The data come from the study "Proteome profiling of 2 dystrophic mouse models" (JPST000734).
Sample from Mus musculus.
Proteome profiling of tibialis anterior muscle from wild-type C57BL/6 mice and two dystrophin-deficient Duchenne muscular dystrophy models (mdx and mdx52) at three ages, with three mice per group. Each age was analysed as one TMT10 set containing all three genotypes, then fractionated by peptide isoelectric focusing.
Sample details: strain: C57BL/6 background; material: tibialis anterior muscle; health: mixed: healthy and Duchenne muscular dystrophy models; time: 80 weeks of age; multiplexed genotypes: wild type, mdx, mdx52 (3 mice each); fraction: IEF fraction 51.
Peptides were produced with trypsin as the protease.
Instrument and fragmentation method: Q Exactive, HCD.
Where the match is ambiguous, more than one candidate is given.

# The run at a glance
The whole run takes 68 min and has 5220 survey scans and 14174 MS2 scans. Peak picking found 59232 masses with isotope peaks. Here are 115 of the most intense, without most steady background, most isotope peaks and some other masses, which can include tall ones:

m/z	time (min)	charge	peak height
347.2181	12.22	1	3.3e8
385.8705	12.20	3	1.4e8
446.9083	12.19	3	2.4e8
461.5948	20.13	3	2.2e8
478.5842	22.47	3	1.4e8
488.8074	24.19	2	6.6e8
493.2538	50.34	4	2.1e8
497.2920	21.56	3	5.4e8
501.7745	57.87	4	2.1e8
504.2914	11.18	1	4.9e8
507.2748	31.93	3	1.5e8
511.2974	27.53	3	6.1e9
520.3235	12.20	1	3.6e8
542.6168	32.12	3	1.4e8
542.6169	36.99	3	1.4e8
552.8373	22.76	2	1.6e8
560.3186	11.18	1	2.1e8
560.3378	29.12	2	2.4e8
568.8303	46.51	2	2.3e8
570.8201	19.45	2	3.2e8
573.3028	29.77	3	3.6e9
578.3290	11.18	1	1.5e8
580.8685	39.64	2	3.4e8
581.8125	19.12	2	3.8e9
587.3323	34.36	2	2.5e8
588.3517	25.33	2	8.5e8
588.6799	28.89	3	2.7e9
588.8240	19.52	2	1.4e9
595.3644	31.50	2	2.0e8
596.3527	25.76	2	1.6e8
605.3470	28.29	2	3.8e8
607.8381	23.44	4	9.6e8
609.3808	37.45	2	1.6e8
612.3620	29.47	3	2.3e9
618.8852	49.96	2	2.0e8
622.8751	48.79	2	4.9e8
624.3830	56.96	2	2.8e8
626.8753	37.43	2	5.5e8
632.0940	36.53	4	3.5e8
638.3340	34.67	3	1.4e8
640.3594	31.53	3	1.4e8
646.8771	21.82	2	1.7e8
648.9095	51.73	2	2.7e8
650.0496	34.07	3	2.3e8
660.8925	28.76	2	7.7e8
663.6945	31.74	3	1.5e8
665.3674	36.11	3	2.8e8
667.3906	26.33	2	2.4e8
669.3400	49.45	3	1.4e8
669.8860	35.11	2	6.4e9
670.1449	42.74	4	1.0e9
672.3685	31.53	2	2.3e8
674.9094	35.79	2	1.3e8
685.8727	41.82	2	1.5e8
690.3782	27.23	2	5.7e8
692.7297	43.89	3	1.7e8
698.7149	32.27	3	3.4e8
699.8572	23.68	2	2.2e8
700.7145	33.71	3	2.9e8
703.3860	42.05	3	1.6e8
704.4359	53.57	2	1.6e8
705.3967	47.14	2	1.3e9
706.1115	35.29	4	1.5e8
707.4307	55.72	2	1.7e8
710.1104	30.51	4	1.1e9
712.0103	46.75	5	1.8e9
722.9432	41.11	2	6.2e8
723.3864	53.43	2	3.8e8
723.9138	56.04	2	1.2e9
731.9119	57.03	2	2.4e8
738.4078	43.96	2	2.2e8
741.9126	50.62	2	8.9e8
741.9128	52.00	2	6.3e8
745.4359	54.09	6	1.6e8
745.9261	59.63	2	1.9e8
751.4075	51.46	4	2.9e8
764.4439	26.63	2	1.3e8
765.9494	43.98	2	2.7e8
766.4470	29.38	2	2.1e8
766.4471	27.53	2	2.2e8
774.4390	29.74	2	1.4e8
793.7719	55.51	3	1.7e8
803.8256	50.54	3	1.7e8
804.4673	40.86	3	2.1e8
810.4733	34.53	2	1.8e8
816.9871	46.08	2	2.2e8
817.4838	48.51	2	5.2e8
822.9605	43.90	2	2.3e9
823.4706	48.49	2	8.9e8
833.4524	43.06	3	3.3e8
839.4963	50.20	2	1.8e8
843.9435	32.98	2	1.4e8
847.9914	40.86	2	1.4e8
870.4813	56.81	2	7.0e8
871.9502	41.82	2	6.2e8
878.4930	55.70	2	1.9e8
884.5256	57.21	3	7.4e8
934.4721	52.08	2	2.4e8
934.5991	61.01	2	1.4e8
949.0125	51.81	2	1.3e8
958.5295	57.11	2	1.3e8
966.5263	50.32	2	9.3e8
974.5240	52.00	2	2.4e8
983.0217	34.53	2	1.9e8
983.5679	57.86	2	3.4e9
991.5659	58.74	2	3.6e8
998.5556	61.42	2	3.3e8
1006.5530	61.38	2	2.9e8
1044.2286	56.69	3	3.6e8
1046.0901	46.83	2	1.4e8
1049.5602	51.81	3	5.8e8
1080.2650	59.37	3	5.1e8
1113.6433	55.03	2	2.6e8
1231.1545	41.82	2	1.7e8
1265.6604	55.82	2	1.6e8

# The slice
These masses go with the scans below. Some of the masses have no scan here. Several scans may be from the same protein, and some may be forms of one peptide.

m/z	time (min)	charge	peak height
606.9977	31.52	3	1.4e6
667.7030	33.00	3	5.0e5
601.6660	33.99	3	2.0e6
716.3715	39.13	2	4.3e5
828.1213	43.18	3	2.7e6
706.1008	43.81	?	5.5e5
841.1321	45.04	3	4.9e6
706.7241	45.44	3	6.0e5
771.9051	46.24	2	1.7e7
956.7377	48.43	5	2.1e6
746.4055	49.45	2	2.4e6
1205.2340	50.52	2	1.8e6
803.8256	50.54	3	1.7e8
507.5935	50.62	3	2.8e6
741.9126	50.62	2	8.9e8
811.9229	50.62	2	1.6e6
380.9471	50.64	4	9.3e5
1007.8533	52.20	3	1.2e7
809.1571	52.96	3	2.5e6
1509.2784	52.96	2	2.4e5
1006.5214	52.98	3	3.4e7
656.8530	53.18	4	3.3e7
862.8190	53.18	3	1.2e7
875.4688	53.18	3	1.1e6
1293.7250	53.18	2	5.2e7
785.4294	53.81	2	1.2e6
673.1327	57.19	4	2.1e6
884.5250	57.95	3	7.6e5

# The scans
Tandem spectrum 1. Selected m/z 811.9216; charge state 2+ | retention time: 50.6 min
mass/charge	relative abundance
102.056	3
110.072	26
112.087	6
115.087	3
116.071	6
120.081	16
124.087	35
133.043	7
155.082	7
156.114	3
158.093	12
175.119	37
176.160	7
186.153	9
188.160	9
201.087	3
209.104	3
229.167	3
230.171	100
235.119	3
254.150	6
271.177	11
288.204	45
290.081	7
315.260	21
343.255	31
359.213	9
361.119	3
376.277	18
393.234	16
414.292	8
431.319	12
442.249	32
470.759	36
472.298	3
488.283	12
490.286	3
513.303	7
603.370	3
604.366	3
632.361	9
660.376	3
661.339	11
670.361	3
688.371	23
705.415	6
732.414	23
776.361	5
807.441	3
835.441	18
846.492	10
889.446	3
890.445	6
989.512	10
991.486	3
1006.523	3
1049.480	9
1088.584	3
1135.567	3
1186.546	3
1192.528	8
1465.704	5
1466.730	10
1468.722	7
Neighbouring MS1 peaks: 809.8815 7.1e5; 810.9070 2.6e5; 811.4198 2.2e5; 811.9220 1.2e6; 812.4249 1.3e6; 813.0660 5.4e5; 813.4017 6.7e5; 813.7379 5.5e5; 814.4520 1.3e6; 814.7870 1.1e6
Suggested sequence: [+229.1629]-LAW[+31.9898]TIC[+57.0215]EAELR
Probability: 0.90
Protein: Titin (Ttn, A2ASS6)
Explained peaks:
| m/z | ion |
|---|---|
| 102.056 | imm. E |
| 112.087 | imm. R-NH3 |
| 133.043 | imm. C(cam) |
| 158.093 | y1-NH3 |
| 175.119 | y1 |
| 230.171 | whole tag |
| 271.177 | y2-NH3 |
| 288.204 | y2 |
| 315.260 | a1 |
| 343.255 | b1 |
| 361.119 | int C[+57.0215]EA |
| 414.292 | b2 |
| 488.283 | y4 |
| 604.366 | a3 |
| 632.361 | b3 |
| 846.492 | b5 |
| 890.445 | y7 |
| 991.486 | y8 |
| 1006.523 | b6 |
| 1135.567 | b7 |
| 1192.528 | y9-NH3 |

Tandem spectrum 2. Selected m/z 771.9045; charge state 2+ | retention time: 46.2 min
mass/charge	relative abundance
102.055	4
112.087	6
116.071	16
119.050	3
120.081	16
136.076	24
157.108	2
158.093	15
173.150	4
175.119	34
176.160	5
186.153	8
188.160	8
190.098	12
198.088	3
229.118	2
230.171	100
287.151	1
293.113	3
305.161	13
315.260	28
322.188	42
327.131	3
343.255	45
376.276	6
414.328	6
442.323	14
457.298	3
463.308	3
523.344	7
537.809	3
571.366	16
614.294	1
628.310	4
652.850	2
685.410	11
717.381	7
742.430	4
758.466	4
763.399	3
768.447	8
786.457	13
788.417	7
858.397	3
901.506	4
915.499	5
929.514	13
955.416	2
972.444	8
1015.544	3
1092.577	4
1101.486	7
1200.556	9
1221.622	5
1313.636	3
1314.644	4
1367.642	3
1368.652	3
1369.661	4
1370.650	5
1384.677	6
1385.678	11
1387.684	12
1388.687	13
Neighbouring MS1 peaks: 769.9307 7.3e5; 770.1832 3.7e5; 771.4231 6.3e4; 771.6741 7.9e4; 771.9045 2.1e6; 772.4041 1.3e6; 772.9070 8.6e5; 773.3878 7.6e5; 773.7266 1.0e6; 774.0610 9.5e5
Suggested sequence: [+229.1629]-LVENTE[+14.0157]YEFR
Probability: 0.70
Runners-up: [+229.1629]-LVENTEYE[+14.0157]FR (confidence 0.15)
Protein: Titin (Ttn, A2ASS6)
Explained peaks (best match):
| m/z | ion |
|---|---|
| 102.055 | imm. E |
| 112.087 | imm. R-NH3 |
| 120.081 | imm. F |
| 136.076 | imm. Y |
| 157.108 | y1-H2O |
| 158.093 | y1-NH3 |
| 175.119 | y1 |
| 229.118 | int VE |
| 230.171 | whole tag |
| 293.113 | int YE |
| 305.161 | y2-NH3 |
| 315.260 | a1 |
| 322.188 | y2 |
| 343.255 | b1 |
| 414.328 | a2 |
| 442.323 | b2 |
| 571.366 | b3 |
| 614.294 | y4 |
| 685.410 | b4 |
| 758.466 | a5 |
| 768.447 | b5-H2O |
| 786.457 | b5 |
| 858.397 | y6 |
| 929.514 | b6 |
| 955.416 | y7-NH3 |
| 972.444 | y7 |
| 1092.577 | b7 |
| 1101.486 | y8 |
| 1200.556 | y9 |
| 1221.622 | b8 |

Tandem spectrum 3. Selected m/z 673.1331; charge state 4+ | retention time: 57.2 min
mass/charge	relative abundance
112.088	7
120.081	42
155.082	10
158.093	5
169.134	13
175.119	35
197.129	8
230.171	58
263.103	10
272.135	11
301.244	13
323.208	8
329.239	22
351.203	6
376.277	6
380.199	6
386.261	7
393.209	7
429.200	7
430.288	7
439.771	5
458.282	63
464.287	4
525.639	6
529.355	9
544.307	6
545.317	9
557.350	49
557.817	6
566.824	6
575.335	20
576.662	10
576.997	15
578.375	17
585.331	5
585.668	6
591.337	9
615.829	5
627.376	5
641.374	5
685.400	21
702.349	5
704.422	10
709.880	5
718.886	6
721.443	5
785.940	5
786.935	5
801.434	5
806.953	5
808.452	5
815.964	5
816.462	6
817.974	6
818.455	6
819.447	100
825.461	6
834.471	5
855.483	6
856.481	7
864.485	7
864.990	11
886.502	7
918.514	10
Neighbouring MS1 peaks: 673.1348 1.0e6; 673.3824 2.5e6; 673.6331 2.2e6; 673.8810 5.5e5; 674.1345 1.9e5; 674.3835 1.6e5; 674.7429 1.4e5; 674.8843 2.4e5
Suggested sequence: [+229.1629]-VEVFDVPGPVLDLK[+229.1629]PVVTNR and a calcium ion in place of two protons (+37.947 Da), position not fixed by the fragments
Probability: 0.40
Protein: Titin (Ttn, A2ASS6), if the peptide is right
Explained peaks:
| m/z | ion |
|---|---|
| 112.088 | imm. R-NH3 |
| 120.081 | imm. F |
| 155.082 | int PG |
| 158.093 | y1-NH3 |
| 169.134 | int VP-CO |
| 175.119 | y1 |
| 197.129 | int VP |
| 230.171 | whole tag |
| 263.103 | int FD |
| 272.135 | y2-NH3 |
| 301.244 | a1 |
| 329.239 | b1 |
| 351.203 | int VPGP |
| 430.288 | a2 |
| 458.282 | b2 |
| 464.287 | int PGPVL |
| 529.355 | a3 |
| 557.350 | b3 |
| 578.375 | y8(2+) |
| 591.337 | y14(3+) |
| 685.400 | y6 |
| 704.422 | b4 |
| 801.434 | b5-H2O |
| 819.447 | b5 |
| 886.502 | y14(2+) |
| 918.514 | b6 |

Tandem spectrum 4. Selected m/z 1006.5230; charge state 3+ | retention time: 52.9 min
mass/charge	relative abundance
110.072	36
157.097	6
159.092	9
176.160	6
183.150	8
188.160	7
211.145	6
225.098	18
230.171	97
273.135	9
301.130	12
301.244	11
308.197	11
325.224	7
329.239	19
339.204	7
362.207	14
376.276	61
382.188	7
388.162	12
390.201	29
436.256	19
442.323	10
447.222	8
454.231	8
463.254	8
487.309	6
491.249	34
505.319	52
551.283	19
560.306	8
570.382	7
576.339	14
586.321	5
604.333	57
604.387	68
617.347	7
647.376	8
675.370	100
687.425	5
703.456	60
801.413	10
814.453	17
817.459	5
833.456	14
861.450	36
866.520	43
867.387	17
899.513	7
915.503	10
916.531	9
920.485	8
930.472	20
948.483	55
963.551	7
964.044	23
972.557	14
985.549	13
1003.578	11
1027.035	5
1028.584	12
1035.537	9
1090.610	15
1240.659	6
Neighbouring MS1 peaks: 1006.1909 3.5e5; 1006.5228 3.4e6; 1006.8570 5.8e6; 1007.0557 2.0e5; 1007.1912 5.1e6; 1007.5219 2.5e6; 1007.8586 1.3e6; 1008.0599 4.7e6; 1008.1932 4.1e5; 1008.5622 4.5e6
Suggested sequence: [+229.1629]-C[+57.0215]TLAWSPPLQDGGSDISHYVVEK[+229.1629]
Probability: 0.99
Protein: Titin (Ttn, A2ASS6)
Explained peaks:
| m/z | ion |
|---|---|
| 110.072 | imm. H |
| 159.092 | imm. W |
| 183.150 | int PL-CO |
| 211.145 | int PL |
| 225.098 | int SH |
| 230.171 | whole tag |
| 273.135 | int HY-CO |
| 301.130 | int HY |
| 308.197 | int PPL |
| 339.204 | int PLQ |
| 362.207 | a1 |
| 376.276 | y1 |
| 388.162 | int SHY |
| 390.201 | b1 |
| 436.256 | int PPLQ |
| 454.231 | int PLQD |
| 463.254 | a2 |
| 487.309 | y2-H2O |
| 491.249 | b2 |
| 505.319 | y2 |
| 551.283 | int PPLQD |
| 576.339 | a3 |
| 586.321 | b3-H2O |
| 604.333 | b3 |
| 604.387 | y3 |
| 647.376 | a4 |
| 675.370 | b4 |
| 703.456 | y4 |
| 833.456 | a5 |
| 861.450 | b5 |
| 866.520 | y5 |
| 920.485 | a6 |
| 930.472 | b6-H2O |
| 948.483 | b6 |
| 1003.578 | y6 |
| 1027.035 | y17-NH3(2+) |
| 1035.537 | y17(2+) |
| 1090.610 | y7 |

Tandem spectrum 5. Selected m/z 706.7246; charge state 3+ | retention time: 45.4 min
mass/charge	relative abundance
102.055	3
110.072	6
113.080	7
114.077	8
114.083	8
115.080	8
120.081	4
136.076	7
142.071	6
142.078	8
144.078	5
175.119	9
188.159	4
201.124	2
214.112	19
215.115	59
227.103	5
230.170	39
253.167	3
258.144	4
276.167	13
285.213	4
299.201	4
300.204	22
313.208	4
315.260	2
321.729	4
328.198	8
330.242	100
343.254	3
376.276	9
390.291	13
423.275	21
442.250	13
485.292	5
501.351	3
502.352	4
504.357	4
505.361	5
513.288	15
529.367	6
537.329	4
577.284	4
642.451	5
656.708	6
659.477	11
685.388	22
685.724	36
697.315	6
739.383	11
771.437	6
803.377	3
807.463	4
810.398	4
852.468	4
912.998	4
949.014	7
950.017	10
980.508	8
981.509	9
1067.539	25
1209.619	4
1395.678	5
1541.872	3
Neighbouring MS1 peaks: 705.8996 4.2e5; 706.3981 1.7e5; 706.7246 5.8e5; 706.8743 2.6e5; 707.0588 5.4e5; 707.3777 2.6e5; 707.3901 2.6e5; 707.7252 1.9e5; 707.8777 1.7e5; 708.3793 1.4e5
Suggested sequence: [+229.1629]-M[+15.9949]EAPEIELDADLR[+14.0157]K[+229.1629]
Probability: 0.35
Protein: Titin (Ttn, A2ASS6), if the peptide is right
Explained peaks:
| m/z | ion |
|---|---|
| 102.055 | imm. E |
| 230.170 | whole tag |
| 321.729 | y3-NH3(2+) |
| 330.242 | y3(2+) |
| 376.276 | y1 |
| 423.275 | y5(2+) |
| 442.250 | b2-CH4SO |
| 513.288 | b3-CH4SO |
| 529.367 | y2-NH3 |
| 537.329 | y7(2+) |
| 577.284 | b3 |
| 642.451 | y3-NH3 |
| 659.477 | y3 |
| 685.388 | prec-CH4SO(3+) |
| 685.724 | prec-CH4SO(3+) iso1 |
| 739.383 | b5-CH4SO |
| 771.437 | y11(2+) |
| 803.377 | b5 |
| 852.468 | b6-CH4SO |
| 981.509 | b7-CH4SO |
| 1209.619 | b9-CH4SO |
| 1395.678 | b11-CH4SO |
| 1541.872 | y11 |

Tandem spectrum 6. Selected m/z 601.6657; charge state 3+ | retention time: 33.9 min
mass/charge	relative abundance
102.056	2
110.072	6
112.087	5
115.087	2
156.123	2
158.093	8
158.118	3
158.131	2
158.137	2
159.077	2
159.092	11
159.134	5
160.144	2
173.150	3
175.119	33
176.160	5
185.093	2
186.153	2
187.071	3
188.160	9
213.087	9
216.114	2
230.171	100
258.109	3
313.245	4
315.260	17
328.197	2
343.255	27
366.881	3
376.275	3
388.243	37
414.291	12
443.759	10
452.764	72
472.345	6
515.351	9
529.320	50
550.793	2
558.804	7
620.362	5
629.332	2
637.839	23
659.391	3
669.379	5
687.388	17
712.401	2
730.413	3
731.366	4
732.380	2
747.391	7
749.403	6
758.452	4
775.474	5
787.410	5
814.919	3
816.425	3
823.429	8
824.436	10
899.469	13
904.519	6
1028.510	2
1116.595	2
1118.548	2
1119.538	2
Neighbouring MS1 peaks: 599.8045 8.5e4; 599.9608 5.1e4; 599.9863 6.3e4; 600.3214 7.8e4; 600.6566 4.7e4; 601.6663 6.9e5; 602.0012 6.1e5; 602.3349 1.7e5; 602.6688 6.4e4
Suggested sequence: [+229.1629]-IADASPDEGWK[+229.1629]R
Probability: 0.99
Protein: Titin (Ttn, A2ASS6)
Explained peaks:
| m/z | ion |
|---|---|
| 102.056 | imm. E |
| 112.087 | imm. R-NH3 |
| 158.093 | y1-NH3 |
| 159.077 | int AS |
| 159.092 | imm. W |
| 175.119 | y1 |
| 185.093 | int SP |
| 187.071 | int AD |
| 213.087 | int PD |
| 230.171 | whole tag |
| 258.109 | int ADA |
| 315.260 | a1 |
| 343.255 | b1 |
| 388.243 | y4(2+) |
| 414.291 | b2 |
| 443.759 | y5-H2O(2+) |
| 452.764 | y5(2+) |
| 515.351 | y2-NH3 |
| 529.320 | b3 |
| 558.804 | y7(2+) |
| 637.839 | y9(2+) |
| 659.391 | a5 |
| 669.379 | b5-H2O |
| 687.388 | b5 |
| 730.413 | int EGWK[+229.1629] |
| 758.452 | y4-NH3 |
| 775.474 | y4 |
| 899.469 | b7 |
| 904.519 | y5 |
| 1028.510 | b8 |
| 1116.595 | y7 |

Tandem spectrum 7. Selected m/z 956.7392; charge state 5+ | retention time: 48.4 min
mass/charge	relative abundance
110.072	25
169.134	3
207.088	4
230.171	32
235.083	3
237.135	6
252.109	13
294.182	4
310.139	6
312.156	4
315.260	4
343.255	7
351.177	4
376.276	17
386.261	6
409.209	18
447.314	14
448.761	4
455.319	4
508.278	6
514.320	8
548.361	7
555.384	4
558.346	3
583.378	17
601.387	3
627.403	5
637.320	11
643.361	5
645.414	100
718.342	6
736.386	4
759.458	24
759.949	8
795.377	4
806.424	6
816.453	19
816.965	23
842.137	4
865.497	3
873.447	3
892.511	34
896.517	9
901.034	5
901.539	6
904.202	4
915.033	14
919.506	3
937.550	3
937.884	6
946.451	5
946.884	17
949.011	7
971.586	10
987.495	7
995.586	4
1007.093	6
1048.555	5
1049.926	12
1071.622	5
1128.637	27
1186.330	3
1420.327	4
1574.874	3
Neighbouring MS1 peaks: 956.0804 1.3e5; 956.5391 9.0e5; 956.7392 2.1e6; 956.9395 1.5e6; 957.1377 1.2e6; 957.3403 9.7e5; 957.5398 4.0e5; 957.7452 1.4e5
Suggested sequence: [+229.1629]-IGGGEYIELK[+229.1629]NPVIAQDPK[+229.1629]QPPDPPVDVEVHNPTAK[+229.1629] isolated at M+1
Probability: 0.90
Runners-up: [+229.1629]-IGGGEYIELK[+229.1629]NPVIAQDPK[+229.1629]Q[+0.9840]PPDPPVDVEVHNPTAK[+229.1629] (confidence 0.05)
Protein: Titin (Ttn, A2ASS6)
Explained peaks (best match):
| m/z | ion |
|---|---|
| 110.072 | imm. H |
| 230.171 | whole tag |
| 237.135 | int VH |
| 252.109 | int HN |
| 294.182 | int PPV |
| 310.139 | int PPD |
| 312.156 | int PVD |
| 315.260 | a1 |
| 343.255 | b1 |
| 351.177 | int VHN |
| 376.276 | y1 |
| 409.209 | int DPPV |
| 447.314 | y2 |
| 448.761 | y6(2+) |
| 455.319 | int PK[+229.1629] |
| 508.278 | int PPVDV |
| 514.320 | b4 |
| 548.361 | y3 |
| 583.378 | int PK[+229.1629]Q |
| 627.403 | y4-H2O |
| 637.320 | int PPVDVE |
| 643.361 | b5 |
| 645.414 | y4 |
| 759.458 | y5 |
| 759.949 | b10(2+) |
| 806.424 | b6 |
| 816.453 | y13(2+) |
| 816.965 | b11(2+) |
| 865.497 | b12(2+) |
| 892.511 | int PK[+229.1629]QPPD |
| 896.517 | y6 |
| 904.202 | b19(3+) |
| 915.033 | b13(2+) |
| 919.506 | b7 |
| 946.884 | b20(3+) |
| 995.586 | y7 |
| 1007.093 | b15(2+) |
| 1048.555 | b8 |
| 1049.926 | b23(3+) |
| 1128.637 | b17(2+) |

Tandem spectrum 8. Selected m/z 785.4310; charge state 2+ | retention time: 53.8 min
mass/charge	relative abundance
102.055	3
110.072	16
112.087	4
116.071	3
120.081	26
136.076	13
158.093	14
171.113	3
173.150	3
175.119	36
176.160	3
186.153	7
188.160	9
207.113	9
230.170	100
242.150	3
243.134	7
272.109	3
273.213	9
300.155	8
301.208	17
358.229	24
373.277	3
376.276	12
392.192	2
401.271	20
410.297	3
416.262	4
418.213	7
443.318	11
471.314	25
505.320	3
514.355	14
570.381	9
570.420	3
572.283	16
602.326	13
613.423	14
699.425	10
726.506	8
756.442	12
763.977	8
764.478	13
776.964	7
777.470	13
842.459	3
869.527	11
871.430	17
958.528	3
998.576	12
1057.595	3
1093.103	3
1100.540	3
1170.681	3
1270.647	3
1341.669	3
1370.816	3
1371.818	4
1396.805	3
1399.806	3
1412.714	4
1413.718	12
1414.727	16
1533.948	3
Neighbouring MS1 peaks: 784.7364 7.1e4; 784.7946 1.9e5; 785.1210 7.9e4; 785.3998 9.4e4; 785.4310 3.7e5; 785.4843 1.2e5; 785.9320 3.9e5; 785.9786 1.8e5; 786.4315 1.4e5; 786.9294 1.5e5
Suggested sequence: [+229.1629]-AGLVEGLEYSFR
Probability: 0.99
Protein: Titin (Ttn, A2ASS6)
Explained peaks:
| m/z | ion |
|---|---|
| 102.055 | imm. E |
| 112.087 | imm. R-NH3 |
| 120.081 | imm. F |
| 136.076 | imm. Y |
| 158.093 | y1-NH3 |
| 171.113 | int GL |
| 175.119 | y1 |
| 230.170 | whole tag |
| 243.134 | int LE |
| 273.213 | a1 |
| 300.155 | int EGL |
| 301.208 | b1 |
| 358.229 | b2 |
| 392.192 | y3-NH3 |
| 443.318 | a3 |
| 471.314 | b3 |
| 570.381 | b4 |
| 572.283 | y4 |
| 699.425 | b5 |
| 756.442 | b6 |
| 869.527 | b7 |
| 871.430 | y7 |
| 998.576 | b8 |

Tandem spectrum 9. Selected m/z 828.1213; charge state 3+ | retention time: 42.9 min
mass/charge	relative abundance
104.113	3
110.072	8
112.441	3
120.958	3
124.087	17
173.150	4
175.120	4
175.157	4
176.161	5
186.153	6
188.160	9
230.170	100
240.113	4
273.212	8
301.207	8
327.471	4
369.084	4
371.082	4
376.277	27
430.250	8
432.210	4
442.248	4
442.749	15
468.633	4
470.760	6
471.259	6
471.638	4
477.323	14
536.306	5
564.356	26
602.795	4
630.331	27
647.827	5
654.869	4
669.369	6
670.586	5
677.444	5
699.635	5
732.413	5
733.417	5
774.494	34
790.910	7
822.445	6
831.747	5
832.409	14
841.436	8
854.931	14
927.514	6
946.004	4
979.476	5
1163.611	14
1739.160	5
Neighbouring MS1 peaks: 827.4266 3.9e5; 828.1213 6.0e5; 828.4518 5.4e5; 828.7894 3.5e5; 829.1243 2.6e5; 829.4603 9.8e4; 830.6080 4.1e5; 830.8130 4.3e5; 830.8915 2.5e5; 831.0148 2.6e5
Suggested sequence: [+229.1629]-AEAEW[+15.9949]FK[+229.1629]ENEPLSTK[+229.1629]
Probability: 0.90
Protein: Titin (Ttn, A2ASS6)
Explained peaks:
| m/z | ion |
|---|---|
| 230.170 | whole tag |
| 273.212 | a1 |
| 301.207 | b1 |
| 376.277 | y1 |
| 430.250 | b2 |
| 477.323 | y2 |
| 564.356 | y3 |
| 630.331 | b4 |
| 677.444 | y4 |
| 774.494 | y5 |
| 822.445 | prec-NH3(3+) |
| 832.409 | b5 |
| 854.931 | b10(2+) |
| 979.476 | b6 |

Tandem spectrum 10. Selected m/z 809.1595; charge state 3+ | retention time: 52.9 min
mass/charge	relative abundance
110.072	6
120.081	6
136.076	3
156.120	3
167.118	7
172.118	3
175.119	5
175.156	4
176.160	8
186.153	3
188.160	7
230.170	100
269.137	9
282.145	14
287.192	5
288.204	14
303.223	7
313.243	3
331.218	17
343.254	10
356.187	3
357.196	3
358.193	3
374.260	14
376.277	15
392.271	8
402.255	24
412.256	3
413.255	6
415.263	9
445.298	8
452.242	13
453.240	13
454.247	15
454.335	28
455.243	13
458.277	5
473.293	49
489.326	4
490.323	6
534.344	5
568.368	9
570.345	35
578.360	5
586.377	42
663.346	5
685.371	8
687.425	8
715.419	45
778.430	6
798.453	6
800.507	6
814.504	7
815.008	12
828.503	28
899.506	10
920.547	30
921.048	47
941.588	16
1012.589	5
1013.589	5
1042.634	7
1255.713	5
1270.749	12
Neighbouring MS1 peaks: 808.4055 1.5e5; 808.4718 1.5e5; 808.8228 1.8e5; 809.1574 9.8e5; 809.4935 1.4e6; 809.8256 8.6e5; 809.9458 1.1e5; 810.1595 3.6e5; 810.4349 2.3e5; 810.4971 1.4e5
Suggested sequence: [+229.1629]-TAAIEIITLDK[+229.1629]PDPP[+15.9949]K[+229.1629]
Probability: 0.70
Protein: Titin (Ttn, A2ASS6), if the peptide is right
Explained peaks:
| m/z | ion |
|---|---|
| 230.170 | whole tag |
| 303.223 | a1 |
| 331.218 | b1 |
| 374.260 | a2 |
| 376.277 | y1 |
| 402.255 | b2 |
| 445.298 | a3 |
| 473.293 | b3 |
| 489.326 | y2 |
| 568.368 | b4-H2O |
| 570.345 | int DK[+229.1629]P |
| 578.360 | y6(2+) |
| 586.377 | b4 |
| 685.371 | int DK[+229.1629]PD |
| 687.425 | a5 |
| 715.419 | b5 |
| 798.453 | y5 |
| 800.507 | a6 |
| 814.504 | b11(2+) |
| 815.008 | b11(2+) iso1 |
| 828.503 | b6 |
| 920.547 | b13(2+) |
| 921.048 | b13(2+) iso1 |
| 941.588 | b7 |
| 1042.634 | b8 |
| 1270.749 | b10 |

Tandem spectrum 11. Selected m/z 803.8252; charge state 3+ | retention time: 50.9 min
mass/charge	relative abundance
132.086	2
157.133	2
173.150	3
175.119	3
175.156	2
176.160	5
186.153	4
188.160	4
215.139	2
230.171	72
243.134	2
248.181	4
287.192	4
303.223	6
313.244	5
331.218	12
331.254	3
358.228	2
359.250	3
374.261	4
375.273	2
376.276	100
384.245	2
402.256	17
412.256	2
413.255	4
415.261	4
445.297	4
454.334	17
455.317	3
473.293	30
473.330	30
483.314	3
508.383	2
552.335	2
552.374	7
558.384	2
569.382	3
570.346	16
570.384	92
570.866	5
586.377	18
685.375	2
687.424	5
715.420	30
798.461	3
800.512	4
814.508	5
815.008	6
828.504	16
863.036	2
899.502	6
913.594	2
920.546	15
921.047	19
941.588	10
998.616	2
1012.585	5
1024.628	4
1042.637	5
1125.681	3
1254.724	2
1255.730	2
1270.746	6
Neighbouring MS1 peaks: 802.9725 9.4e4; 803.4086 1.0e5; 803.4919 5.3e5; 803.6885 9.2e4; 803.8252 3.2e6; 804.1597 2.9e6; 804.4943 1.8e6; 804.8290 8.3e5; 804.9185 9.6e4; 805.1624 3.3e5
Suggested sequence: [+229.1629]-TAAIEIITLDK[+229.1629]PDPPK[+229.1629]
Probability: 0.99
Protein: Titin (Ttn, A2ASS6)
Explained peaks:
| m/z | ion |
|---|---|
| 215.139 | int IT |
| 230.171 | whole tag |
| 243.134 | int IE |
| 303.223 | a1 |
| 331.218 | b1 |
| 359.250 | y1-NH3 |
| 374.261 | a2 |
| 376.276 | y1 |
| 384.245 | b2-H2O |
| 402.256 | b2 |
| 445.297 | a3 |
| 455.317 | y2-H2O |
| 473.293 | b3 |
| 473.330 | y2 |
| 552.374 | y3-H2O |
| 558.384 | a4 |
| 570.346 | int DK[+229.1629]P |
| 570.384 | y3 |
| 586.377 | b4 |
| 685.375 | int DK[+229.1629]PD |
| 687.424 | a5 |
| 715.420 | b5 |
| 800.512 | a6 |
| 814.508 | b11(2+) |
| 815.008 | b11(2+) iso1 |
| 828.504 | b6 |
| 863.036 | b12(2+) |
| 913.594 | a7 |
| 920.546 | b13(2+) |
| 921.047 | b13(2+) iso1 |
| 941.588 | b7 |
| 1024.628 | b8-H2O |
| 1042.637 | b8 |
| 1270.746 | b10 |

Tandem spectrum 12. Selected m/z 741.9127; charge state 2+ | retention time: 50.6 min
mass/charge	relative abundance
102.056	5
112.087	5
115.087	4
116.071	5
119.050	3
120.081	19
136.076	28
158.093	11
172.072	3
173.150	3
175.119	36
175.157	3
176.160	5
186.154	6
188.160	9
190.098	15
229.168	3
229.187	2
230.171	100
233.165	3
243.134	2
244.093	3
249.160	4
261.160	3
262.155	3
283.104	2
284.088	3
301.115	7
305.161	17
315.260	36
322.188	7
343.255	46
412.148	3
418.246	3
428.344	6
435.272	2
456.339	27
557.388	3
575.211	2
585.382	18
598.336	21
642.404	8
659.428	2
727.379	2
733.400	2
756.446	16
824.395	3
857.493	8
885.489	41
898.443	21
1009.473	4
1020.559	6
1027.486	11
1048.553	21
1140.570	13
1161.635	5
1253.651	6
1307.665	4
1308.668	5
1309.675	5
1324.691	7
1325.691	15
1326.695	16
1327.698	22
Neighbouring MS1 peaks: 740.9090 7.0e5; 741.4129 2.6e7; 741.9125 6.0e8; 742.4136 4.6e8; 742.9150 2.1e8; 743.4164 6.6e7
Suggested sequence: [+229.1629]-LIEGNEYIFR
Probability: 0.50
Runners-up: [+229.1629]-LLEGNEYIFR (confidence 0.50)
Protein: Titin (Ttn, A2ASS6)
Explained peaks (best match):
| m/z | ion |
|---|---|
| 102.056 | imm. E |
| 112.087 | imm. R-NH3 |
| 120.081 | imm. F |
| 136.076 | imm. Y |
| 158.093 | y1-NH3 |
| 172.072 | int GN |
| 175.119 | y1 |
| 230.171 | whole tag |
| 233.165 | int IF-CO |
| 243.134 | int IE |
| 244.093 | int NE |
| 261.160 | int IF |
| 283.104 | int EGN-H2O |
| 301.115 | int EGN |
| 305.161 | y2-NH3 |
| 315.260 | a1 |
| 322.188 | y2 |
| 343.255 | b1 |
| 418.246 | y3-NH3 |
| 428.344 | a2 |
| 435.272 | y3 |
| 456.339 | b2 |
| 557.388 | a3 |
| 585.382 | b3 |
| 598.336 | y4 |
| 642.404 | b4 |
| 727.379 | y5 |
| 733.400 | prec-NH3(2+) |
| 756.446 | b5 |
| 824.395 | y6-NH3 |
| 857.493 | a6 |
| 885.489 | b6 |
| 898.443 | y7 |
| 1009.473 | y8-H2O |
| 1020.559 | a7 |
| 1027.486 | y8 |
| 1048.553 | b7 |
| 1140.570 | y9 |
| 1161.635 | b8 |

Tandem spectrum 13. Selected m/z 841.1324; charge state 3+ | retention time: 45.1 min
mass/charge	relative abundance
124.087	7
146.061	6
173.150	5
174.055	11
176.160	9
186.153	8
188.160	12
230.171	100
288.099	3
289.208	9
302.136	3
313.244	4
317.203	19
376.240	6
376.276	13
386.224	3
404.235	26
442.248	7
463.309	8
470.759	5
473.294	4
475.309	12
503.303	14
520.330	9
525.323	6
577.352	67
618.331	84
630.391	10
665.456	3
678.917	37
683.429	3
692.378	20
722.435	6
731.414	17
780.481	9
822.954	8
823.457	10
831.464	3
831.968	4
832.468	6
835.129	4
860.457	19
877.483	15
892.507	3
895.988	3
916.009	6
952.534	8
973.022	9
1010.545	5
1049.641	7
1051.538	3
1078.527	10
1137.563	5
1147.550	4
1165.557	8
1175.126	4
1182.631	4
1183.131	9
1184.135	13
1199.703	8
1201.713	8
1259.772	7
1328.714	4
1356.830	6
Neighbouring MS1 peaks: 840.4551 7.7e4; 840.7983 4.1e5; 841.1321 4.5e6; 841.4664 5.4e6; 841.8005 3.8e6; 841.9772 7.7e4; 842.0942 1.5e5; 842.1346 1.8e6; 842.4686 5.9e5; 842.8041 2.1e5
Suggested sequence: [+229.1629]-SSVDLEW[+31.9898]SPPLK[+229.1629]DGGSK[+229.1629]
Probability: 0.90
Protein: Titin (Ttn, A2ASS6)
Explained peaks:
| m/z | ion |
|---|---|
| 230.171 | whole tag |
| 289.208 | a1 |
| 302.136 | int SVD |
| 317.203 | b1 |
| 376.240 | a2 |
| 376.276 | y1 |
| 386.224 | b2-H2O |
| 404.235 | b2 |
| 463.309 | y2 |
| 473.294 | int K[+229.1629]D |
| 475.309 | a3 |
| 503.303 | b3 |
| 520.330 | y3 |
| 525.323 | y6(2+) |
| 577.352 | y4 |
| 618.331 | b4 |
| 630.391 | y8(2+) |
| 665.456 | int PPLK[+229.1629] |
| 678.917 | y9(2+) |
| 683.429 | int PLK[+229.1629]D |
| 692.378 | y5 |
| 722.435 | y10(2+) |
| 731.414 | b5 |
| 780.481 | int PPLK[+229.1629]D |
| 822.954 | y11-NH3(2+) |
| 823.457 | y11-NH3(2+) iso1 |
| 831.464 | y11(2+) |
| 831.968 | y11(2+) iso1 |
| 832.468 | a6 |
| 835.129 | prec-H2O(3+) |
| 860.457 | b6 |
| 895.988 | y12(2+) |
| 952.534 | y13(2+) |
| 973.022 | b13(2+) |
| 1049.641 | y6 |
| 1078.527 | b7 |
| 1137.563 | a8 |
| 1147.550 | b8-H2O |
| 1165.557 | b8 |
| 1259.772 | y8 |
| 1356.830 | y9 |

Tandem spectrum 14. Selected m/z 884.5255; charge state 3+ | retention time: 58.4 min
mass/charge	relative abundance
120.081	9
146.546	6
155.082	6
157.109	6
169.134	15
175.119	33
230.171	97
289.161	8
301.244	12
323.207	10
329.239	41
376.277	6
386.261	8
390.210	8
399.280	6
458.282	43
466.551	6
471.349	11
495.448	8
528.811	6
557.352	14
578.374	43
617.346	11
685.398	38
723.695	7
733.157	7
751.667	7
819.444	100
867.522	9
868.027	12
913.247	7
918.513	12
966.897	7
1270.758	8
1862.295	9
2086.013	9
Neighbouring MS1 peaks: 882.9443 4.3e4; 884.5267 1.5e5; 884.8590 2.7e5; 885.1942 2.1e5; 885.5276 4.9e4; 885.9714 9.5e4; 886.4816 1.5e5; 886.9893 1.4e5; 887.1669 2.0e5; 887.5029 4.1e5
Suggested sequence: [+229.1629]-VEVFDVPGPVLDLK[+229.1629]PVVTNR
Probability: 0.99
Protein: Titin (Ttn, A2ASS6)
Explained peaks:
| m/z | ion |
|---|---|
| 120.081 | imm. F |
| 155.082 | int PG |
| 157.109 | y1-H2O |
| 175.119 | y1 |
| 230.171 | whole tag |
| 289.161 | y2 |
| 301.244 | a1 |
| 329.239 | b1 |
| 390.210 | y3 |
| 458.282 | b2 |
| 471.349 | int LK[+229.1629] |
| 557.352 | b3 |
| 578.374 | y8(2+) |
| 685.398 | y6 |
| 819.444 | b5 |
| 867.522 | y14(2+) |
| 868.027 | y14(2+) iso1 |
| 918.513 | b6 |
| 1270.758 | y9 |

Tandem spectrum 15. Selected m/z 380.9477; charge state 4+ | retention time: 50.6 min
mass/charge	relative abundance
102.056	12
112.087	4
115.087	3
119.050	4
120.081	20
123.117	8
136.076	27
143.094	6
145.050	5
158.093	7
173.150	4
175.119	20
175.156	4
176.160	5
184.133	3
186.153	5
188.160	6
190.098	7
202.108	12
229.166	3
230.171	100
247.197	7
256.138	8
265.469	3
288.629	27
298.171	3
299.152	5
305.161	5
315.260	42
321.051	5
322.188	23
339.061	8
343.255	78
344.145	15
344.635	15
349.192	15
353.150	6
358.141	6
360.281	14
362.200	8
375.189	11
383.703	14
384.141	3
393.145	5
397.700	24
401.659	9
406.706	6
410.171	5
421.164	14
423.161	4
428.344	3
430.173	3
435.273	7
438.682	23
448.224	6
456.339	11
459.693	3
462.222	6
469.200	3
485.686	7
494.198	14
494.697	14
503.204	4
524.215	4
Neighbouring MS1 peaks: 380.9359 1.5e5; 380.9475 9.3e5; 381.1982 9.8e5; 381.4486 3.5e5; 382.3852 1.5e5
Suggested sequence: [+229.1629]-LIEGNEYIFR, carrying a calcium ion in place of two protons (+37.947 Da) at an undetermined site
Probability: 0.45
Runners-up: [+229.1629]-LLEGNEYIFR and a calcium ion in place of two protons (+37.947 Da), position not fixed by the fragments (confidence 0.45)
Protein: Titin (Ttn, A2ASS6)
Explained peaks (best match):
| m/z | ion |
|---|---|
| 102.056 | imm. E |
| 112.087 | imm. R-NH3 |
| 120.081 | imm. F |
| 136.076 | imm. Y |
| 158.093 | y1-NH3 |
| 175.119 | y1 |
| 230.171 | whole tag |
| 305.161 | y2-NH3 |
| 315.260 | a1 |
| 321.051 | int GNE[+37.9469]-H2O |
| 322.188 | y2 |
| 339.061 | int GNE[+37.9469] |
| 343.255 | b1 |
| 428.344 | a2 |
| 435.273 | y3 |
| 456.339 | b2 |
| 459.693 | y7-H2O(2+) |
| 524.215 | y8-H2O(2+) |

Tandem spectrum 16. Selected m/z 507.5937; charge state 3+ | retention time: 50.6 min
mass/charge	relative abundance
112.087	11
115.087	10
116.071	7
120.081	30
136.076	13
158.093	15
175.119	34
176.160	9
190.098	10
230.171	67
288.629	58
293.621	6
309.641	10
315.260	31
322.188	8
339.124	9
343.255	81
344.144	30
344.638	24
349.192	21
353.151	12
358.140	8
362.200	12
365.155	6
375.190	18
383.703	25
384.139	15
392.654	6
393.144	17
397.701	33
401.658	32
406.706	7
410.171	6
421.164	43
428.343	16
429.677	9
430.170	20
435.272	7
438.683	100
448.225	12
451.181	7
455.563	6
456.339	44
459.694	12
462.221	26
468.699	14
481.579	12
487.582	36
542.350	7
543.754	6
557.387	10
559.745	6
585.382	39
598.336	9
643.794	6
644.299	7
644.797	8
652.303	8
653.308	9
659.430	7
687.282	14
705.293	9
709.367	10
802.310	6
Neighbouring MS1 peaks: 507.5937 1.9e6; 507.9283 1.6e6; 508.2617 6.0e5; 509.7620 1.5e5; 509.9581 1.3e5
Suggested sequence: [+229.1629]-LIEGNEYIFR, carrying a calcium ion in place of two protons (+37.947 Da) at an undetermined site
Probability: 0.45
Runners-up: [+229.1629]-LLEGNEYIFR with a calcium ion in place of two protons (+37.947 Da); the site is not settled (confidence 0.45)
Protein: Titin (Ttn, A2ASS6)
Explained peaks (best match):
| m/z | ion |
|---|---|
| 112.087 | imm. R-NH3 |
| 120.081 | imm. F |
| 136.076 | imm. Y |
| 158.093 | y1-NH3 |
| 175.119 | y1 |
| 230.171 | whole tag |
| 315.260 | a1 |
| 322.188 | y2 |
| 343.255 | b1 |
| 428.343 | a2 |
| 435.272 | y3 |
| 456.339 | b2 |
| 459.694 | y7-H2O(2+) |
| 468.699 | y7(2+) |
| 557.387 | a3 |
| 585.382 | b3 |
| 598.336 | y4 |

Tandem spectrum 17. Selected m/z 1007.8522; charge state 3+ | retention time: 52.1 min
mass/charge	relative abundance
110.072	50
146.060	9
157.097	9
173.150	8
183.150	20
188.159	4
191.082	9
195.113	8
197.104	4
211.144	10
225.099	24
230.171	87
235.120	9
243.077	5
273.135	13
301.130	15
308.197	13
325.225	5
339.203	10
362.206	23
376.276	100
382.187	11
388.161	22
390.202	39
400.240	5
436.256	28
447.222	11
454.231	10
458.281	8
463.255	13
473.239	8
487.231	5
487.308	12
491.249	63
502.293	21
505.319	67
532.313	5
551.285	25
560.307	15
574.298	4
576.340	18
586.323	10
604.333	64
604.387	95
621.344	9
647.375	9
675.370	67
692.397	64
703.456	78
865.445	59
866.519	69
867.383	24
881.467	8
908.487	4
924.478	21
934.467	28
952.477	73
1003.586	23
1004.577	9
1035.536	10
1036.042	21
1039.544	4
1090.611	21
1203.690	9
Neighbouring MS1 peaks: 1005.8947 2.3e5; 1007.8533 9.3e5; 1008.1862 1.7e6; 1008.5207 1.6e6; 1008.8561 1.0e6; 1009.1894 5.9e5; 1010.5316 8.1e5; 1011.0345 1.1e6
Against scan 4, this peptide measures about 3.99 Da heavier. Shared peaks include that scan's y1, y2, y3, y4, y5, y6, y7 and y17(2+). Shifted by that mass: that scan's b5 to 865.445, b6 to 952.477.
Suggested sequence: [+229.1629]-C[+57.0215]TLAW[+3.9949]SPPLQDGGSDISHYVVEK[+229.1629]
Probability: 0.90
Protein: Titin (Ttn, A2ASS6)
Explained peaks:
| m/z | ion |
|---|---|
| 110.072 | imm. H |
| 183.150 | int PL-CO |
| 195.113 | int PP |
| 197.104 | int SH-CO |
| 211.144 | int PL |
| 225.099 | int SH |
| 230.171 | whole tag |
| 273.135 | int HY-CO |
| 301.130 | int HY |
| 308.197 | int PPL |
| 339.203 | int PLQ |
| 362.206 | a1 |
| 376.276 | y1 |
| 388.161 | int SHY |
| 390.202 | b1 |
| 436.256 | int PPLQ |
| 454.231 | int PLQD |
| 463.255 | a2 |
| 473.239 | b2-H2O |
| 487.231 | int SHYV |
| 487.308 | y2-H2O |
| 491.249 | b2 |
| 502.293 | y6(2+) |
| 505.319 | y2 |
| 551.285 | int PPLQD |
| 576.340 | a3 |
| 586.323 | b3-H2O |
| 604.333 | b3 |
| 604.387 | y3 |
| 647.375 | a4 |
| 675.370 | b4 |
| 703.456 | y4 |
| 865.445 | b5 |
| 866.519 | y5 |
| 924.478 | a6 |
| 934.467 | b6-H2O |
| 952.477 | b6 |
| 1003.586 | y6 |
| 1035.536 | y17(2+) |
| 1036.042 | y17(2+) iso1 |
| 1090.611 | y7 |
| 1203.690 | y8 |

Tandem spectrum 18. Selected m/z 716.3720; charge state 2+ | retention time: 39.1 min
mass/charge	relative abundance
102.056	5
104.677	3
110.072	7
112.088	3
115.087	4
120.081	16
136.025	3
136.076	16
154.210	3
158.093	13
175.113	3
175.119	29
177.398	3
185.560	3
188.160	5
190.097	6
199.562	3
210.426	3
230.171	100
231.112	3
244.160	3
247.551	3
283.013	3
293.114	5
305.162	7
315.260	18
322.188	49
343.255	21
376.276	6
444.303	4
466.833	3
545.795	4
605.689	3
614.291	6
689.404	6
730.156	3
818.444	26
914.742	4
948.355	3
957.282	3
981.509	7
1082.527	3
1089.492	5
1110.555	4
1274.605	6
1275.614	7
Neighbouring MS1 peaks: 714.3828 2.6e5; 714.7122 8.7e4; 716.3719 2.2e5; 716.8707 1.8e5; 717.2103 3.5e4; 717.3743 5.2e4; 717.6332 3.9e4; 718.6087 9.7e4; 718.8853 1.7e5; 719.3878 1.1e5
Suggested sequence: [+229.1629]-LTTGSEYQ[+0.9840]FR
Probability: 0.99
Protein: Titin (Ttn, A2ASS6)
Explained peaks:
| m/z | ion |
|---|---|
| 102.056 | imm. E |
| 112.088 | imm. R-NH3 |
| 120.081 | imm. F |
| 136.076 | imm. Y |
| 158.093 | y1-NH3 |
| 175.119 | y1 |
| 230.171 | whole tag |
| 293.114 | int EY |
| 305.162 | y2-NH3 |
| 315.260 | a1 |
| 322.188 | y2 |
| 343.255 | b1 |
| 444.303 | b2 |
| 614.291 | y4 |
| 689.404 | b5 |
| 818.444 | b6 |
| 981.509 | b7 |
| 1089.492 | y9 |
| 1110.555 | b8 |

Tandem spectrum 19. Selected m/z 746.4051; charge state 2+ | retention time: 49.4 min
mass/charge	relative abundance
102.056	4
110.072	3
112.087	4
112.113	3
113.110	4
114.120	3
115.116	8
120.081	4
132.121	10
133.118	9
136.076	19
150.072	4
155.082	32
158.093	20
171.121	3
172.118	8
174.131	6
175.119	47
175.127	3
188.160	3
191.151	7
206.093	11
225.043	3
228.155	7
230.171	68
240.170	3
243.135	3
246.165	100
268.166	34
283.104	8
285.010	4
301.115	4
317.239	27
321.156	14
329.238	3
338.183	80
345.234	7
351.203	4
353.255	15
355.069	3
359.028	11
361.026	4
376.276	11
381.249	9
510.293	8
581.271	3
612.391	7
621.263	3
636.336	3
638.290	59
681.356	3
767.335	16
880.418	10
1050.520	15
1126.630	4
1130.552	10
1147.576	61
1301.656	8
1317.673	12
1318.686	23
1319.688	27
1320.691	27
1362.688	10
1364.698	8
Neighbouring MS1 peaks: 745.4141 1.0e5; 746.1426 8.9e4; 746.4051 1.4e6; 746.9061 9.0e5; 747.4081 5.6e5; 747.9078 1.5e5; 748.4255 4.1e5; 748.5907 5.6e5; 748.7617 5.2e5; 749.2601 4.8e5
Suggested sequence: none found

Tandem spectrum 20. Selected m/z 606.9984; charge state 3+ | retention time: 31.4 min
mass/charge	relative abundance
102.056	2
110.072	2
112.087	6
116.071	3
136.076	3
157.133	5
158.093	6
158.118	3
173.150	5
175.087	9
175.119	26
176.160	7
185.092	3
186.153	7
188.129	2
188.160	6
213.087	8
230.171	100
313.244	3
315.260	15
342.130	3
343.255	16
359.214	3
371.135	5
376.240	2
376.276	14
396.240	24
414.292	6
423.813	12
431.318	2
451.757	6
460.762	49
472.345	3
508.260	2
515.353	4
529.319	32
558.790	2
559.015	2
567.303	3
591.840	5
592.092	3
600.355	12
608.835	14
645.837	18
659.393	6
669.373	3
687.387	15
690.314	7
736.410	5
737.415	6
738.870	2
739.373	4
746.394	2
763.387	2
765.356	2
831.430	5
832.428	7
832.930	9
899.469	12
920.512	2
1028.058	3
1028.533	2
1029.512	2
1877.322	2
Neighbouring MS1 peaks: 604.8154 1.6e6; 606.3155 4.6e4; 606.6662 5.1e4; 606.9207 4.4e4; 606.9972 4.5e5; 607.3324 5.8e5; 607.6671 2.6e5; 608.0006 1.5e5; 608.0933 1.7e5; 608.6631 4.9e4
Against scan 6, this peptide measures about 16.00 Da heavier. Recurring here: scan 6's b1, b2, b3, b5, b7 and y1. Shifted by that mass, divided by the ion's charge: scan 6's y4(2+) to 396.240, y5 to 920.512, y5(2+) to 460.762, y9(2+) to 645.837.
Suggested sequence: [+229.1629]-IADASPDEGW[+15.9949]K[+229.1629]R
Probability: 0.75
Protein: Titin (Ttn, A2ASS6), if the peptide is right
Explained peaks:
| m/z | ion |
|---|---|
| 102.056 | imm. E |
| 112.087 | imm. R-NH3 |
| 158.093 | y1-NH3 |
| 175.119 | y1 |
| 185.092 | int SP |
| 213.087 | int PD |
| 230.171 | whole tag |
| 315.260 | a1 |
| 342.130 | int PDE |
| 343.255 | b1 |
| 359.214 | y3-NH3(2+) |
| 396.240 | y4(2+) |
| 414.292 | b2 |
| 451.757 | y5-H2O(2+) |
| 460.762 | y5(2+) |
| 515.353 | y2-NH3 |
| 529.319 | b3 |
| 600.355 | b4 |
| 645.837 | y9(2+) |
| 659.393 | a5 |
| 669.373 | b5-H2O |
| 687.387 | b5 |
| 738.870 | y11(2+) |
| 739.373 | y11(2+) iso1 |
| 899.469 | b7 |
| 920.512 | y5 |

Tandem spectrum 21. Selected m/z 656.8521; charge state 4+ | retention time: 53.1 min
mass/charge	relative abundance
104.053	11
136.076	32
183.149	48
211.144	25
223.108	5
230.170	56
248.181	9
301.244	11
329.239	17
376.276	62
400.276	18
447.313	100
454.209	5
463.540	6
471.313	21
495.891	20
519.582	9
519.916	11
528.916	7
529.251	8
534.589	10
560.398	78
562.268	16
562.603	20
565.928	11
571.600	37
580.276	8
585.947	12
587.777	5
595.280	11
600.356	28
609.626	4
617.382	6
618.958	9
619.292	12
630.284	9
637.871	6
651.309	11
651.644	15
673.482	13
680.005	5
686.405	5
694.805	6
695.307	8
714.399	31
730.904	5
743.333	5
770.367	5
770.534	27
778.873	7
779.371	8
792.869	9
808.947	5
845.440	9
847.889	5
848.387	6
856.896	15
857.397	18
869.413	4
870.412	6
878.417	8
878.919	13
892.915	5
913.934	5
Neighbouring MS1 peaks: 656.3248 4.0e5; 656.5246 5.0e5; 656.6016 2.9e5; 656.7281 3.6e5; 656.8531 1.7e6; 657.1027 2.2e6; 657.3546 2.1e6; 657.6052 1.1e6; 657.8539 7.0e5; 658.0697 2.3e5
Suggested sequence: [+229.1629]-VAAENMYGVGEPVQAAPIIAK[+229.1629] with a calcium ion in place of two protons (+37.947 Da); the site is not settled
Probability: 0.90
Protein: Titin (Ttn, A2ASS6)
Explained peaks:
| m/z | ion |
|---|---|
| 104.053 | imm. M |
| 136.076 | imm. Y |
| 183.149 | int PI-CO |
| 211.144 | int PI |
| 230.170 | whole tag |
| 301.244 | a1 |
| 329.239 | b1 |
| 376.276 | y1 |
| 400.276 | b2 |
| 447.313 | y2 |
| 471.313 | b3 |
| 560.398 | y3 |
| 600.356 | b4 |
| 673.482 | y4 |
| 686.405 | a5 |
| 714.399 | b5 |
| 730.904 | y12(2+) |
| 770.534 | y5 |
| 808.947 | y14(2+) |
| 845.440 | b6 |

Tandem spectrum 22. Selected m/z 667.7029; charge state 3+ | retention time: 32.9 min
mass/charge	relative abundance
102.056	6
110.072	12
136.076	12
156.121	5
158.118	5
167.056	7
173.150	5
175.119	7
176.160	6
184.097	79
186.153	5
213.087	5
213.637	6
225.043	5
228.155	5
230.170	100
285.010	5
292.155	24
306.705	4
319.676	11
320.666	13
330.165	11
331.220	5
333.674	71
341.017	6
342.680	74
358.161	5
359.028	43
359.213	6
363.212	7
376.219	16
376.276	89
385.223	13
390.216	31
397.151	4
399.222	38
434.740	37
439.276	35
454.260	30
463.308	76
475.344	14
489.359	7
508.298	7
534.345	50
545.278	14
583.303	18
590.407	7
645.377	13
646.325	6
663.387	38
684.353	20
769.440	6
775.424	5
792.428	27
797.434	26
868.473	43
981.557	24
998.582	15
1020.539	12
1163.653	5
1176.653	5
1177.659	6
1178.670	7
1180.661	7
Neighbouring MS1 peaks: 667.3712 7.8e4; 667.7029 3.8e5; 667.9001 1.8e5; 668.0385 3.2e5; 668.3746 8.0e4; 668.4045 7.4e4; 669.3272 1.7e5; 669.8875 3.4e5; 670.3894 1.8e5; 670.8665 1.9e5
Suggested sequence: [+229.1629]-SHETLAIK[+100.0160]EEASK[+229.1629]
Probability: 0.90
Protein: Titin (Ttn, A2ASS6)
Explained peaks:
| m/z | ion |
|---|---|
| 102.056 | imm. E |
| 110.072 | imm. H |
| 230.170 | whole tag |
| 292.155 | b3(2+) |
| 330.165 | int K[+100.0160]E-CO |
| 333.674 | b4-H2O(2+) |
| 342.680 | b4(2+) |
| 358.161 | int K[+100.0160]E |
| 376.276 | y1 |
| 390.216 | b5-H2O(2+) |
| 399.222 | b5(2+) |
| 434.740 | b6(2+) |
| 454.260 | b2 |
| 463.308 | y2 |
| 534.345 | y3 |
| 583.303 | b3 |
| 645.377 | y4-H2O |
| 663.387 | y4 |
| 684.353 | b4 |
| 769.440 | a5 |
| 792.428 | y5 |
| 797.434 | b5 |
| 868.473 | b6 |
| 981.557 | b7 |
| 1020.539 | y6 |

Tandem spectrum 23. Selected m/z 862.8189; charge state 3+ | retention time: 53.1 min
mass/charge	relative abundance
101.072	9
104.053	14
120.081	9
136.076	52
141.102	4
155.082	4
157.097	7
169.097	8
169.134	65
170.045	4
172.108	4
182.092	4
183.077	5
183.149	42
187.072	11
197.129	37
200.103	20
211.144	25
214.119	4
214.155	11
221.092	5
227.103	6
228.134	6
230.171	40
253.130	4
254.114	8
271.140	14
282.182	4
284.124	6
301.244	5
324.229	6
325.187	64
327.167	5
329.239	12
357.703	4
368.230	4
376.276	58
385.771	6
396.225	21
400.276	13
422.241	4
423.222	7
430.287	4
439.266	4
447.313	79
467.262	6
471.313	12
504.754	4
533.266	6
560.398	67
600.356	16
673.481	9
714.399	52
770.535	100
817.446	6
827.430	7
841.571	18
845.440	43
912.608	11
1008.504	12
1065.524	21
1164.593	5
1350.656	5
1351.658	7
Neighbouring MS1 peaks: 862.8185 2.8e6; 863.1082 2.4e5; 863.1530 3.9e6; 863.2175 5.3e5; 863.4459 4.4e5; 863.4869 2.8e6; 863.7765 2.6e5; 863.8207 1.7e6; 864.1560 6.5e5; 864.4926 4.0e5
Against scan 21, this peptide measures about 37.94 Da lighter. Recurring here: that scan's b4, b5, b6, y1, y2, y3, y4 and y5.
Suggested sequence: [+229.1629]-VAAENMYGVGEPVQAAPIIAK[+229.1629]
Probability: 0.99
Protein: Titin (Ttn, A2ASS6)
Explained peaks:
| m/z | ion |
|---|---|
| 101.072 | imm. Q |
| 104.053 | imm. M |
| 136.076 | imm. Y |
| 141.102 | int AP-CO |
| 157.097 | int GV |
| 169.097 | int AP |
| 169.134 | int PV-CO |
| 172.108 | int QA-CO |
| 183.149 | int PI-CO |
| 187.072 | int GE |
| 197.129 | int PV |
| 200.103 | int QA |
| 211.144 | int PI |
| 214.119 | int GVG |
| 221.092 | int YG |
| 227.103 | int EP |
| 228.134 | int VQ |
| 230.171 | whole tag |
| 271.140 | int QAA |
| 282.182 | int API |
| 284.124 | int GEP |
| 301.244 | a1 |
| 324.229 | int PII |
| 325.187 | int PVQ |
| 329.239 | b1 |
| 376.276 | y1 |
| 385.771 | y5(2+) |
| 396.225 | int PVQA |
| 400.276 | b2 |
| 430.287 | y2-NH3 |
| 447.313 | y2 |
| 467.262 | int PVQAA |
| 471.313 | b3 |
| 560.398 | y3 |
| 600.356 | b4 |
| 673.481 | y4 |
| 714.399 | b5 |
| 770.535 | y5 |
| 817.446 | a6 |
| 827.430 | b6-H2O |
| 841.571 | y6 |
| 845.440 | b6 |
| 912.608 | y7 |
| 1008.504 | b7 |
| 1065.524 | b8 |
| 1164.593 | b9 |
| 1350.656 | b11 |
| 1351.658 | b11 iso1 |

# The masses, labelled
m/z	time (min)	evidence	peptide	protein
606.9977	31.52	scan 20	[+229.1629]-IADASPDEGW[+15.9949]K[+229.1629]R (uncertain)	Ttn, if the peptide is right
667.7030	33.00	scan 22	[+229.1629]-SHETLAIK[+100.0160]EEASK[+229.1629]	Ttn
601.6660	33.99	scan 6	[+229.1629]-IADASPDEGWK[+229.1629]R	Ttn
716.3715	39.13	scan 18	[+229.1629]-LTTGSEYQ[+0.9840]FR	Ttn
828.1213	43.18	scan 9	[+229.1629]-AEAEW[+15.9949]FK[+229.1629]ENEPLSTK[+229.1629]	Ttn
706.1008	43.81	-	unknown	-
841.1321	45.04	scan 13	[+229.1629]-SSVDLEW[+31.9898]SPPLK[+229.1629]DGGSK[+229.1629]	Ttn
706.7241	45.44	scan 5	[+229.1629]-M[+15.9949]EAPEIELDADLR[+14.0157]K[+229.1629] (only a guess)	Ttn, if the peptide is right
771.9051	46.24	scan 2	[+229.1629]-LVENTE[+14.0157]YEFR (site uncertain)	Ttn
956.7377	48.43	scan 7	[+229.1629]-IGGGEYIELK[+229.1629]NPVIAQDPK[+229.1629]QPPDPPVDVEVHNPTAK[+229.1629] isolated at M+1	Ttn
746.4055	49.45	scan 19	unknown	-
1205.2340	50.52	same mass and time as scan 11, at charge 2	[+229.1629]-TAAIEIITLDK[+229.1629]PDPPK[+229.1629]	Ttn
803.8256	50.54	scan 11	[+229.1629]-TAAIEIITLDK[+229.1629]PDPPK[+229.1629]	Ttn
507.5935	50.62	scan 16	[+229.1629]-LIEGNEYIFR with a calcium ion in place of two protons (+37.947 Da); the site is not settled (I or L uncertain)	Ttn
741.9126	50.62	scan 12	[+229.1629]-LIEGNEYIFR (I or L uncertain)	Ttn
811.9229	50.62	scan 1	[+229.1629]-LAW[+31.9898]TIC[+57.0215]EAELR	Ttn
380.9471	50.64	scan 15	[+229.1629]-LIEGNEYIFR with a calcium ion in place of two protons (+37.947 Da) (unlocalised) (I or L uncertain)	Ttn
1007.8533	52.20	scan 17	[+229.1629]-C[+57.0215]TLAW[+3.9949]SPPLQDGGSDISHYVVEK[+229.1629]	Ttn
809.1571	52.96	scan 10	[+229.1629]-TAAIEIITLDK[+229.1629]PDPP[+15.9949]K[+229.1629] (uncertain)	Ttn, if the peptide is right
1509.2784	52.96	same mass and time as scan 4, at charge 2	[+229.1629]-C[+57.0215]TLAWSPPLQDGGSDISHYVVEK[+229.1629]	Ttn
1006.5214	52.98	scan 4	[+229.1629]-C[+57.0215]TLAWSPPLQDGGSDISHYVVEK[+229.1629]	Ttn
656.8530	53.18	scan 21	[+229.1629]-VAAENMYGVGEPVQAAPIIAK[+229.1629] plus a calcium ion in place of two protons (+37.947 Da), site not determined	Ttn
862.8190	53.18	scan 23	[+229.1629]-VAAENMYGVGEPVQAAPIIAK[+229.1629]	Ttn
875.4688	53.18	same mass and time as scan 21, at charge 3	[+229.1629]-VAAENMYGVGEPVQAAPIIAK[+229.1629] with a calcium ion in place of two protons (+37.947 Da) (unlocalised)	Ttn
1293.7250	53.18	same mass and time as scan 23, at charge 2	[+229.1629]-VAAENMYGVGEPVQAAPIIAK[+229.1629]	Ttn
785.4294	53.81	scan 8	[+229.1629]-AGLVEGLEYSFR	Ttn
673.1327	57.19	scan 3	[+229.1629]-VEVFDVPGPVLDLK[+229.1629]PVVTNR, carrying a calcium ion in place of two protons (+37.947 Da) at an undetermined site (only a guess)	Ttn, if the peptide is right
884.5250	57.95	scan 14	[+229.1629]-VEVFDVPGPVLDLK[+229.1629]PVVTNR	Ttn

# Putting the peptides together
- Scans 1, 2, 4, 6, 7, 8, 9, 11, 12, 13, 14, 15, 16, 17, 18, 21, 22 and 23: 14 peptides of Titin (Ttn, A2ASS6). These scans cover residues 14818-14832, 15646-15666, 16348-16383, 16980-16999, 18224-18240, 20149-20158, 20328-20339, 20943-20954, 25101-25116, 25525-25547, 27340-27349, 27717-27727, 30397-30406 and 34778-34790 of its 35213 residues. Scans 3, 5, 10 and 20 may belong here too.